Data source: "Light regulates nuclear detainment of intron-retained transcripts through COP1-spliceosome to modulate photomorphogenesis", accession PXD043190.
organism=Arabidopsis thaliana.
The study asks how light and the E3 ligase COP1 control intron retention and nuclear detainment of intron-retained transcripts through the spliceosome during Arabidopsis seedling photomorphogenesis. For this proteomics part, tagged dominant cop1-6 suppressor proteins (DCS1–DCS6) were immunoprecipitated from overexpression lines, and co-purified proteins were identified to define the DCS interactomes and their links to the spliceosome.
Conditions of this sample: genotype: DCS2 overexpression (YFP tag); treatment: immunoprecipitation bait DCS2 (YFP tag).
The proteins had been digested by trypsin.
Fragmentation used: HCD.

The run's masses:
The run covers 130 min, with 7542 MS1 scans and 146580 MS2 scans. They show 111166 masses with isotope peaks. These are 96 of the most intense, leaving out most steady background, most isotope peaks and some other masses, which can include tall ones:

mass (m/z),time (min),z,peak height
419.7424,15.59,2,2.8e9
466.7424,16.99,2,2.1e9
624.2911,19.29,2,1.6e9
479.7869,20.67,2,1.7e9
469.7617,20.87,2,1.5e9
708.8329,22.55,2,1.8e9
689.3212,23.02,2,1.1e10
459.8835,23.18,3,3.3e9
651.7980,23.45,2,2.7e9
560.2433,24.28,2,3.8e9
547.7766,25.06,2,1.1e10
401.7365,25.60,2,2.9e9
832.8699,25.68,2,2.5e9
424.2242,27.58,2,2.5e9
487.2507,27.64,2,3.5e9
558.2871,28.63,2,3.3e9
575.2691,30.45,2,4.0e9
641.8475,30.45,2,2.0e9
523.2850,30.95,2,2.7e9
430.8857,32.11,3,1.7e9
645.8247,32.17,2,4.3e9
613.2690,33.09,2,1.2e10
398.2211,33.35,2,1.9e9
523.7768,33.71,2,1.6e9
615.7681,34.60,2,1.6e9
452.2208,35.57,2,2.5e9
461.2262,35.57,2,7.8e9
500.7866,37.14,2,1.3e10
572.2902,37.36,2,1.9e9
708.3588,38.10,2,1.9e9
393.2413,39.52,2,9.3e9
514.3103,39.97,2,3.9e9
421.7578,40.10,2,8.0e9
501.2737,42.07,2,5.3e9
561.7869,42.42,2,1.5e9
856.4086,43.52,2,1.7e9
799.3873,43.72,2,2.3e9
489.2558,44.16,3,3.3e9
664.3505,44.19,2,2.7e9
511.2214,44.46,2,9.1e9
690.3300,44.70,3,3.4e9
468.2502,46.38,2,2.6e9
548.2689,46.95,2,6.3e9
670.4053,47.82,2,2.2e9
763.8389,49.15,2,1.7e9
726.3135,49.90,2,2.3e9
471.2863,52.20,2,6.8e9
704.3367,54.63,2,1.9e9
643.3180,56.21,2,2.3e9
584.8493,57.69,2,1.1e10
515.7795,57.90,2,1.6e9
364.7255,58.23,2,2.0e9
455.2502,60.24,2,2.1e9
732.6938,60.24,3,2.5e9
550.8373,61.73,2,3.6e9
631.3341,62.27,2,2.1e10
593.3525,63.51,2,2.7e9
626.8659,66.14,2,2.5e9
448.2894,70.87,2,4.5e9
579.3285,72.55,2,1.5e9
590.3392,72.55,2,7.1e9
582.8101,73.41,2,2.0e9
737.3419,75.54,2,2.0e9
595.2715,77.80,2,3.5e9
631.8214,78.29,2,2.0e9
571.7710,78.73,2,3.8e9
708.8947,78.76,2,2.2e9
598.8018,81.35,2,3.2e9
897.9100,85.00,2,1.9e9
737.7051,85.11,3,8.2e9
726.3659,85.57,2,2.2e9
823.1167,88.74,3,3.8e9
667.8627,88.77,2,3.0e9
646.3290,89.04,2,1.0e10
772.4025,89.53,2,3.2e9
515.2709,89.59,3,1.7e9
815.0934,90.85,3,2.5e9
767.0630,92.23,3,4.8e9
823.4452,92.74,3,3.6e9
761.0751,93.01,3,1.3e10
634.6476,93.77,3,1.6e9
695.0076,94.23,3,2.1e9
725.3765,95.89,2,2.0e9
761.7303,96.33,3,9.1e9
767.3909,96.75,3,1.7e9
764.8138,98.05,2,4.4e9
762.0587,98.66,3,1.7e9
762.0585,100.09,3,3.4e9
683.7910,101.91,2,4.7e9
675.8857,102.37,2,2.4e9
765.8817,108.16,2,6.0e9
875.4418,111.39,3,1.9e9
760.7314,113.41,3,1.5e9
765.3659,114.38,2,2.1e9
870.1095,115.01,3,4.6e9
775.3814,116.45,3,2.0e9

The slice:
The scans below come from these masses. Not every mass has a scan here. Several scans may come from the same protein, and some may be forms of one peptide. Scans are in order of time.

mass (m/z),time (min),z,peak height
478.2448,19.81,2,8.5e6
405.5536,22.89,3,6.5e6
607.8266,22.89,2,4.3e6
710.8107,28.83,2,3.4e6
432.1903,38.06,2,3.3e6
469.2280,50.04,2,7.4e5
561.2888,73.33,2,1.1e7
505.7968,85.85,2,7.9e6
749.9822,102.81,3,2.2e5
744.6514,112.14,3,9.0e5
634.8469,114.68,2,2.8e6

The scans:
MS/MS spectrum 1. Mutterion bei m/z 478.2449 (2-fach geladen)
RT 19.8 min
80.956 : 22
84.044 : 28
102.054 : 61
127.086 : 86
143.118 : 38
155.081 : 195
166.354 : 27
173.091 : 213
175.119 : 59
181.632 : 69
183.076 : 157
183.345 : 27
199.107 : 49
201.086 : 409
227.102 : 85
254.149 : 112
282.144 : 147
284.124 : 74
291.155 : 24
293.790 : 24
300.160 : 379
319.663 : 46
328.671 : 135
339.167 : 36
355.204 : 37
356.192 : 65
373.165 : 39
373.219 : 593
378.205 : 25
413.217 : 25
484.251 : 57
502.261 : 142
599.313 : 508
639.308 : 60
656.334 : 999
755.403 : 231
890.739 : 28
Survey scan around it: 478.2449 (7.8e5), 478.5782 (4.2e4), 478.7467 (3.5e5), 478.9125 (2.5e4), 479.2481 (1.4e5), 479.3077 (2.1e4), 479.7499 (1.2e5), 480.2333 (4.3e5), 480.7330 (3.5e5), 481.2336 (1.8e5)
Best match: EAVGPEPTR
Confidence: confident
Protein: Serine/threonine-protein phosphatase 2A 65 kDa regulatory subunit A beta isoform (PP2AA2, Q38950) (or a close relative)
Marked peaks:
84.04	Imm-E-H2O
102.05	a_1
127.09	int(GP-CO)
155.08	int(GP)
173.09	a_2
175.12	y_1
183.08	b_2-H2O
199.11	int(PT)
201.09	b_2
227.10	int(PE)
254.15	int(VGP)
282.14	b_3-H2O
284.12	int(GPE)
291.16	y_5-H2O 2+
319.66	y_6-H2O 2+
328.67	y_6 2+
339.17	b_4-H2O
355.20	y_3-H2O
356.19	y_3-NH3
373.22	y_3
378.21	y_7 2+
484.25	y_4-H2O
502.26	y_4
599.31	y_5
639.31	y_6-NH3
656.33	y_6
755.40	y_7

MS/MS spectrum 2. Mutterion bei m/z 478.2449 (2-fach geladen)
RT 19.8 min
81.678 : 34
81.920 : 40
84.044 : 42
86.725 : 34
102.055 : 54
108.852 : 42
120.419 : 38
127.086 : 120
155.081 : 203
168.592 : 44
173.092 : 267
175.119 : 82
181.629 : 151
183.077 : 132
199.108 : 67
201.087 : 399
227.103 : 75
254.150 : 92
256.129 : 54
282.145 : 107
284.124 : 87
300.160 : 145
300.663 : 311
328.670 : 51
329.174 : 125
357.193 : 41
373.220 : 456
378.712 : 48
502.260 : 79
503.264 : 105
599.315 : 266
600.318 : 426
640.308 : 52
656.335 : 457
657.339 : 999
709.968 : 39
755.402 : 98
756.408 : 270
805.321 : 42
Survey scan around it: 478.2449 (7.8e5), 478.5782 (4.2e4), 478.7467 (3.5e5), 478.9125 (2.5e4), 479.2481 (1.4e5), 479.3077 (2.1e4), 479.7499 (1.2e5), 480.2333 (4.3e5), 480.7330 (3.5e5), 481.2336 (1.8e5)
Same precursor as scan 1 and at about the same time. The peaks in common include that scan's b_2, y_1, y_3, y_4, y_5, y_6, y_6 2+ and y_7.
Best match: EAVGPEPTR
Confidence: confident
Protein: Serine/threonine-protein phosphatase 2A 65 kDa regulatory subunit A beta isoform (PP2AA2, Q38950) (or a close relative)
Marked peaks:
84.04	Imm-E-H2O
102.06	a_1
127.09	int(GP-CO)
155.08	int(GP)
173.09	a_2
175.12	y_1
183.08	b_2-H2O
199.11	int(PT)
201.09	b_2
227.10	int(PE)
254.15	int(VGP)
282.15	b_3-H2O
284.12	int(GPE)
300.16	b_3
328.67	y_6 2+
373.22	y_3
502.26	y_4
599.32	y_5
656.34	y_6
755.40	y_7

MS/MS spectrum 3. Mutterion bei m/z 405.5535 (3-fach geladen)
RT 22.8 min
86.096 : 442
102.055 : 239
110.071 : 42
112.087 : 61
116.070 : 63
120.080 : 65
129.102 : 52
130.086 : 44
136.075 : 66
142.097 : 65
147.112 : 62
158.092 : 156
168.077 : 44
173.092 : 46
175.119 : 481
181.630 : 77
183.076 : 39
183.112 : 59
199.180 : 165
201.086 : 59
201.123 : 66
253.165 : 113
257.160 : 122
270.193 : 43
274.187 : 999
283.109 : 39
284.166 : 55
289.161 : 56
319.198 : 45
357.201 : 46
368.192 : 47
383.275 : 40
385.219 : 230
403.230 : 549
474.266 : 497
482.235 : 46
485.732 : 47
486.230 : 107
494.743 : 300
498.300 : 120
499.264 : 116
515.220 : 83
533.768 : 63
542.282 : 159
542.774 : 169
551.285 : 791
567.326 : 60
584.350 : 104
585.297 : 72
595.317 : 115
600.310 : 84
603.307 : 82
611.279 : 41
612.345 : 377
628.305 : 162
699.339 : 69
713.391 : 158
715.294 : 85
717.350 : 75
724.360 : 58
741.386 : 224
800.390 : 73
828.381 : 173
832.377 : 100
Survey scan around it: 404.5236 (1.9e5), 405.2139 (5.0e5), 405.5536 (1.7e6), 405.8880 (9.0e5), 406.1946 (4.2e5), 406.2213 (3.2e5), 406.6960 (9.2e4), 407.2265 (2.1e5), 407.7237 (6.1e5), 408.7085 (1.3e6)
Best match: LLRDNEAEVR
Confidence: confident
Protein: Serine/threonine-protein phosphatase 2A 65 kDa regulatory subunit A beta isoform (PP2AA2, Q38950) (or a close relative)
Marked peaks:
86.10	Imm-L/I
102.06	Imm-E
112.09	Imm-R-NH3
158.09	y_1-NH3
173.09	int(EA-CO)
175.12	y_1
183.08	int(EA-H2O)
199.18	a_2
201.09	int(EA)
257.16	y_2-NH3
270.19	int(LR)
274.19	y_2
383.28	b_3
385.22	y_3-H2O
403.23	y_3
474.27	y_4
485.73	y_8-H2O 2+
486.23	y_8-NH3 2+
494.74	y_8 2+
498.30	b_4
499.26	int(LRDN)
515.22	int(RDNE)
542.28	y_9-H2O 2+
542.77	y_9-NH3 2+
551.29	y_9 2+
584.35	a_5
585.30	y_5-H2O
595.32	b_5-NH3
603.31	y_5
612.35	b_5
699.34	y_6-H2O
713.39	a_6
717.35	y_6
724.36	b_6-NH3
741.39	b_6
832.38	y_7

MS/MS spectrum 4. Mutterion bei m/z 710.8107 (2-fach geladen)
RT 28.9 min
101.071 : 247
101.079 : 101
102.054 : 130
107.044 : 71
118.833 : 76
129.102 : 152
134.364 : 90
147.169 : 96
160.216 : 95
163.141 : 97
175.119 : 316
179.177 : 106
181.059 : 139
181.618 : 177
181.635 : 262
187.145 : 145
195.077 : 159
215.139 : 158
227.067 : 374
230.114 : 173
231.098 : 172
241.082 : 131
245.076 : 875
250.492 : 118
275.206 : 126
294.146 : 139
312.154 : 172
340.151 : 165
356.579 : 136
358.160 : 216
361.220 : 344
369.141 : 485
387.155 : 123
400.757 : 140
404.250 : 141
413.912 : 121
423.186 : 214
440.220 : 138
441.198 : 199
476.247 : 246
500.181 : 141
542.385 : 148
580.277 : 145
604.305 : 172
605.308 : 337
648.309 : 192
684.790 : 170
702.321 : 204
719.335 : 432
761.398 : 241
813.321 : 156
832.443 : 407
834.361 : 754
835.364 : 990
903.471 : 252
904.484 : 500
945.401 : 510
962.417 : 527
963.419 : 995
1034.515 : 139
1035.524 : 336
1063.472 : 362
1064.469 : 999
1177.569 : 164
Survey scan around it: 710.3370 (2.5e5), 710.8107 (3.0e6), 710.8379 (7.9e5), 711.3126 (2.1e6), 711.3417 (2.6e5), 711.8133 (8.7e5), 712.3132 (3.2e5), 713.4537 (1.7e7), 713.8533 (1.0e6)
Best match: EDLTQDDQDSVR
Confidence: confident
Protein: Serine/threonine-protein phosphatase 2A 65 kDa regulatory subunit A beta isoform (PP2AA2, Q38950) (or a close relative)
Marked peaks:
101.07	Imm-Q
102.05	a_1
175.12	y_1
227.07	b_2-H2O
245.08	b_2
340.15	b_3-H2O
358.16	b_3
361.22	y_3
441.20	b_4-H2O
476.25	y_4
604.31	y_5
719.34	y_6
834.36	y_7
945.40	y_8-NH3
962.42	y_8
1063.47	y_9

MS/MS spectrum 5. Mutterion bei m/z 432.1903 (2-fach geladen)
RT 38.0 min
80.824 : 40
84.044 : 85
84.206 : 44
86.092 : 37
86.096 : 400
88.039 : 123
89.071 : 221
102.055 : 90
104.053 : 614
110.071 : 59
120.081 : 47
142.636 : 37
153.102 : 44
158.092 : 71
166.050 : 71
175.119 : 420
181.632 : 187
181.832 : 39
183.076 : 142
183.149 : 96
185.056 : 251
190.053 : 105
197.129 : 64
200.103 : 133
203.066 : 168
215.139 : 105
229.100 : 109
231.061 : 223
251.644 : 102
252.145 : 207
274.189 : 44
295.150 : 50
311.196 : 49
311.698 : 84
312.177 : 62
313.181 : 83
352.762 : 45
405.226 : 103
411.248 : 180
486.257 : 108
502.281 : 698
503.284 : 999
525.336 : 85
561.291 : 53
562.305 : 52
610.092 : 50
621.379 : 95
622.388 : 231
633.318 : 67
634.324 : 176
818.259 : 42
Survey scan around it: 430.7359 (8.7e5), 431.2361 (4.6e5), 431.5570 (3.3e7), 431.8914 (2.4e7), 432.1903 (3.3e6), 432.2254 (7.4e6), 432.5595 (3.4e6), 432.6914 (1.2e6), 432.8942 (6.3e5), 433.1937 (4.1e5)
Best match: DDMPMVR
Confidence: confident
Protein: Serine/threonine-protein phosphatase 2A 65 kDa regulatory subunit A beta isoform (PP2AA2, Q38950) (or a close relative)
Marked peaks:
88.04	a_1
104.05	Imm-M
158.09	y_1-NH3
175.12	y_1
203.07	a_2
231.06	b_2
251.64	y_4 2+
274.19	y_2
405.23	y_3
502.28	y_4
633.32	y_5

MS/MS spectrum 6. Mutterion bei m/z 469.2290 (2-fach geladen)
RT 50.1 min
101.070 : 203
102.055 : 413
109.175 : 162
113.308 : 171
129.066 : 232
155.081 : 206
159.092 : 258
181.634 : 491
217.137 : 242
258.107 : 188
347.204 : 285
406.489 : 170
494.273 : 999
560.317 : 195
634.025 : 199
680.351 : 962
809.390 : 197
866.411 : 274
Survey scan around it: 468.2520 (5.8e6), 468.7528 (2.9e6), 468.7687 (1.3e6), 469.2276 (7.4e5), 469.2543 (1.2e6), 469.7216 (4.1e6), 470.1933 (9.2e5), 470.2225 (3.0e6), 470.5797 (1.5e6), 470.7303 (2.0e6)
Best match: AGEWFTAR
Confidence: confident
Protein: Serine/threonine-protein phosphatase 2A 65 kDa regulatory subunit A beta isoform (PP2AA2, Q38950) (or a close relative)
Marked peaks:
101.07	a_2
102.06	Imm-E
129.07	b_2
159.09	Imm-W
258.11	b_3
347.20	y_3
494.27	y_4
680.35	y_5
809.39	y_6
866.41	y_7

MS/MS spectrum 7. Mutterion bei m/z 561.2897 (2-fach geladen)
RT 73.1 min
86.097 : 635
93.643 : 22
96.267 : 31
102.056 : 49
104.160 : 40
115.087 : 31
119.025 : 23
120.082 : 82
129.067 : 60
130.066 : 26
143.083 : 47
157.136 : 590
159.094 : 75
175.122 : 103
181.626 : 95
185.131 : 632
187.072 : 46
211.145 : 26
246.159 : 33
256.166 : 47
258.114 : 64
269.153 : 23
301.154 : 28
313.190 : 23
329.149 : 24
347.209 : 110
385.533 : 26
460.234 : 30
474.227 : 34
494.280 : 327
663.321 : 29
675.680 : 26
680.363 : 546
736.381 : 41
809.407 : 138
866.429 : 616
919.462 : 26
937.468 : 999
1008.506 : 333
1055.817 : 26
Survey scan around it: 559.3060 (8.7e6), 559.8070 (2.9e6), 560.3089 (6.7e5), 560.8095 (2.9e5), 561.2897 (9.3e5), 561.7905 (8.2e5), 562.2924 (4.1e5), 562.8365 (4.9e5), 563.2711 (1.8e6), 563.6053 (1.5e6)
Compared with scan 6, the neutral mass is about 184.12 Da heavier. Recurring here: scan 6's y_3, y_4, y_5, y_6 and y_7. Shifted by that mass: that scan's b_2 to 313.19 (b_4 here).
Best match: LAAGEWFTAR
Confidence: confident
Protein: Serine/threonine-protein phosphatase 2A 65 kDa regulatory subunit A beta isoform (PP2AA2, Q38950)
Marked peaks:
86.10	Imm-L/I
102.06	Imm-E
115.09	int(AA-CO)
120.08	Imm-F
129.07	int(AG)
143.08	int(AA)
157.14	a_2
159.09	Imm-W
175.12	y_1
185.13	b_2
187.07	int(GE)
246.16	y_2
256.17	b_3
258.11	int(AGE)
313.19	b_4
329.15	int(AAGE)
347.21	y_3
460.23	y_8-H2O 2+
494.28	y_4
680.36	y_5
809.41	y_6
866.43	y_7
919.46	y_8-H2O
937.47	y_8
1008.51	y_9

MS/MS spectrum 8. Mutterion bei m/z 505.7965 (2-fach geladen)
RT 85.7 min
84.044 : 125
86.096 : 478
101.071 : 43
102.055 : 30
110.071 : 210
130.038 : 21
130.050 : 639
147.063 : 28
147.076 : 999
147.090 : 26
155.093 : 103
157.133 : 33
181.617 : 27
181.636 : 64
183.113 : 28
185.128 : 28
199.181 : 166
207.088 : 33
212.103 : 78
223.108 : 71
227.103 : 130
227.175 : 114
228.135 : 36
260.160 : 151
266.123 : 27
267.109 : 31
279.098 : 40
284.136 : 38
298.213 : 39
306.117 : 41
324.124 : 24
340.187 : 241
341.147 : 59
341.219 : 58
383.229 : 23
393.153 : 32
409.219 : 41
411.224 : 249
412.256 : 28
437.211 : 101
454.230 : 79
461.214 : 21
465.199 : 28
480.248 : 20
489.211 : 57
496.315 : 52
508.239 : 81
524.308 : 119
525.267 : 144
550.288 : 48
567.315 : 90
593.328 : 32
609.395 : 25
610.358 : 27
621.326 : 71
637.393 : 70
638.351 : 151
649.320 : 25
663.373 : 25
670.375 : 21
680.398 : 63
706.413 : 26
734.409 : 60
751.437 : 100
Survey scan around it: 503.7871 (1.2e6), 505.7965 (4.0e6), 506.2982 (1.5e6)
Best match: LLNPELAIQ
Confidence: unlikely
Other contenders: ILNPEIAIQ [unlikely]; ILNPELAIQ [unlikely]
Protein: Serine/threonine-protein phosphatase 2A 65 kDa regulatory subunit A beta isoform (PP2AA2, Q38950) (or a close relative)
Marked peaks (top candidate):
84.04	Imm-E-H2O
86.10	Imm-L/I
101.07	Imm-Q
102.06	Imm-E
130.05	y_1-NH3
147.08	y_1
157.13	int(LA-CO)
185.13	int(LA)
199.18	a_2
212.10	int(NP)
227.10	int(PE)
227.18	b_2
228.14	int(LN)
260.16	y_2
298.21	int(LAI)
340.19	int(PEL)
341.15	int(NPE)
341.22	b_3
411.22	int(PELA)
454.23	int(LNPE)
524.31	int(PELAI)
550.29	b_5-NH3
567.32	b_5
663.37	b_6-NH3
670.38	y_6
680.40	b_6
734.41	b_7-NH3
751.44	b_7

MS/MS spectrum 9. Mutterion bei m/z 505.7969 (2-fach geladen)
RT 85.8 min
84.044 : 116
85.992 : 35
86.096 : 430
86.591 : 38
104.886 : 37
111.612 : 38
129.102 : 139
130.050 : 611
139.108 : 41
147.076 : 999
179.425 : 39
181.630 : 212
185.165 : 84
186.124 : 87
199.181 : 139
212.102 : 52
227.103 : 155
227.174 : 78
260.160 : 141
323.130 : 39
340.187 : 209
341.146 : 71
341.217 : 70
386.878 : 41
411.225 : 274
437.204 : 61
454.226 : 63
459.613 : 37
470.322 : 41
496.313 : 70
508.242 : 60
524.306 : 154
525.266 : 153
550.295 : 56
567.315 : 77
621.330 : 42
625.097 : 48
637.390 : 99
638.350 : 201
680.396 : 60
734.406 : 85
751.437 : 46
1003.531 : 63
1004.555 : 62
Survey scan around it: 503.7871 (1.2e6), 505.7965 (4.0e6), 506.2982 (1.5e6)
Best match: LLNPELAIQ
Confidence: unlikely
Other contenders: ILNPEIAIQ [unlikely]; ILNPELAIQ [unlikely]
Protein: Serine/threonine-protein phosphatase 2A 65 kDa regulatory subunit A beta isoform (PP2AA2, Q38950) (or a close relative)
Marked peaks (top candidate):
84.04	Imm-E-H2O
86.10	Imm-L/I
130.05	y_1-NH3
147.08	y_1
199.18	a_2
212.10	int(NP)
227.10	int(PE)
227.17	b_2
260.16	y_2
340.19	int(PEL)
341.15	int(NPE)
341.22	b_3
411.23	int(PELA)
454.23	int(LNPE)
524.31	int(PELAI)
567.32	b_5
680.40	b_6
734.41	b_7-NH3
751.44	b_7

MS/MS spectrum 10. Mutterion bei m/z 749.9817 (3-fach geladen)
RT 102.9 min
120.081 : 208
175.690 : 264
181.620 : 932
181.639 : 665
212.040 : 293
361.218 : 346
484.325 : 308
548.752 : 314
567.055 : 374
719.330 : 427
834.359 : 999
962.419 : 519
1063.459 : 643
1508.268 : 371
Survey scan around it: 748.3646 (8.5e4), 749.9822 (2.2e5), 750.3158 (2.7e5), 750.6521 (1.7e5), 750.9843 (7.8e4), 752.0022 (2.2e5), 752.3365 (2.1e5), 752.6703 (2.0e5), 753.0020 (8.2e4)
Against scan 4, this peptide measures about 827.32 Da heavier. The peaks in common include that scan's y_3, y_6, y_7, y_8 and y_9.
Best match: TDVM[Oxidation]SMFEDLTQDDQDSVR
Confidence: possible
Other contenders: TDVMSM[Oxidation]FEDLTQDDQDSVR [unlikely]
Protein: Serine/threonine-protein phosphatase 2A 65 kDa regulatory subunit A beta isoform (PP2AA2, Q38950)
Marked peaks (top candidate):
120.08	Imm-F
361.22	y_3
719.33	y_6
834.36	y_7
962.42	y_8
1063.46	y_9

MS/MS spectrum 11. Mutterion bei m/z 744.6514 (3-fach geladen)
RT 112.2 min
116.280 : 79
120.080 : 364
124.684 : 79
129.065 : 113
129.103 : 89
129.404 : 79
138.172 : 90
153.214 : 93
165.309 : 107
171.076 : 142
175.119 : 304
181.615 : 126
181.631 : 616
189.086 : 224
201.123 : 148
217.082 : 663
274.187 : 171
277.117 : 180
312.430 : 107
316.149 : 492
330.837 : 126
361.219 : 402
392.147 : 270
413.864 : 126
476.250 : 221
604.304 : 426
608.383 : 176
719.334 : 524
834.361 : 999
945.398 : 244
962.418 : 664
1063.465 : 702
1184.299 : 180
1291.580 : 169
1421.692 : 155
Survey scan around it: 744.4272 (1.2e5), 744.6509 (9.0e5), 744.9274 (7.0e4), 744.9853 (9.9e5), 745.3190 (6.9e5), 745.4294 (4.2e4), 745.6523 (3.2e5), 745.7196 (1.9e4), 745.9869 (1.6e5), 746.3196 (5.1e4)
Compared with scan 4, the neutral mass is about 811.33 Da heavier. Shared peaks include that scan's y_1, y_3, y_4, y_5, y_6, y_7, y_8 and y_9.
Best match: TDVMSMFEDLTQDDQDSVR
Confidence: confident
Protein: Serine/threonine-protein phosphatase 2A 65 kDa regulatory subunit A beta isoform (PP2AA2, Q38950)
Marked peaks:
120.08	Imm-F
175.12	y_1
189.09	a_2
217.08	b_2
274.19	y_2
277.12	int(FE)
316.15	b_3
361.22	y_3
392.15	int(FED)
476.25	y_4
604.30	y_5
719.33	y_6
834.36	y_7
945.40	y_8-NH3
962.42	y_8
1063.47	y_9
1291.58	y_11

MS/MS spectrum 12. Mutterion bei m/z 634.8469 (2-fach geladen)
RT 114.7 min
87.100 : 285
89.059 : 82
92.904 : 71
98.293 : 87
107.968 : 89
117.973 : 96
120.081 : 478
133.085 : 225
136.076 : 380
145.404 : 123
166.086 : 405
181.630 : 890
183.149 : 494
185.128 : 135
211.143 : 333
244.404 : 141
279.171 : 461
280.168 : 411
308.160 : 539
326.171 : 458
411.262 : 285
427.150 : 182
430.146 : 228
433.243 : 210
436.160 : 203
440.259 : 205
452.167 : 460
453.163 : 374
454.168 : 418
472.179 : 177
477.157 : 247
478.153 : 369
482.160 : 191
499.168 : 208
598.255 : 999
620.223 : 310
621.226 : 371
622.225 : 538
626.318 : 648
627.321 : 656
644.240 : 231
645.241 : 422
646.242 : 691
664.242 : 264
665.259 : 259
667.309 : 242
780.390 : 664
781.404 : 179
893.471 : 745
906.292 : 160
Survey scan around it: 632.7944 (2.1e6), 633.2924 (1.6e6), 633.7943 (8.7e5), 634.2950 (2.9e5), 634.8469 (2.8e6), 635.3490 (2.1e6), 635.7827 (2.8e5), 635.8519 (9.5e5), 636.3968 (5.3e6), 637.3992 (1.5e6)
Best match: DATIEHLLPIF
Confidence: confident
Protein: Serine/threonine-protein phosphatase 2A 65 kDa regulatory subunit A beta isoform (PP2AA2, Q38950) (or a close relative)
Marked peaks:
120.08	Imm-F
166.09	y_1
279.17	y_2
667.31	b_6
780.39	b_7
893.47	b_8

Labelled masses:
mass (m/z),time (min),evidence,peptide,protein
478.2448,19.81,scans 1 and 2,EAVGPEPTR,PP2AA2 (or a close relative)
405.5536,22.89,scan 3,LLRDNEAEVR,PP2AA2 (or a close relative)
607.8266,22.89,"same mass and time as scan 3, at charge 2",LLRDNEAEVR,PP2AA2 (or a close relative)
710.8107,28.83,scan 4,EDLTQDDQDSVR,PP2AA2 (or a close relative)
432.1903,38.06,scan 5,DDMPMVR,PP2AA2 (or a close relative)
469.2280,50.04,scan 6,AGEWFTAR,PP2AA2 (or a close relative)
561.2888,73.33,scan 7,LAAGEWFTAR,PP2AA2
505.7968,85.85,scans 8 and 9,LLNPELAIQ (I or L uncertain),PP2AA2 (or a close relative)
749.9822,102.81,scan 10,TDVM[Oxidation]SMFEDLTQDDQDSVR (site uncertain),PP2AA2
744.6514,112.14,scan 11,TDVMSMFEDLTQDDQDSVR,PP2AA2
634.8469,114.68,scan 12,DATIEHLLPIF,PP2AA2 (or a close relative)

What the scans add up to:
- Scans 1, 2, 3, 4, 5, 6, 7, 8, 9, 10, 11 and 12: 9 peptides of Serine/threonine-protein phosphatase 2A 65 kDa regulatory subunit A beta isoform (PP2AA2, Q38950). These scans cover residues 133-142, 174-180, 201-219, 270-278, 288-297, 310-318 and 353-363 of its 587 residues. 7 of the peptides could also come from a close relative.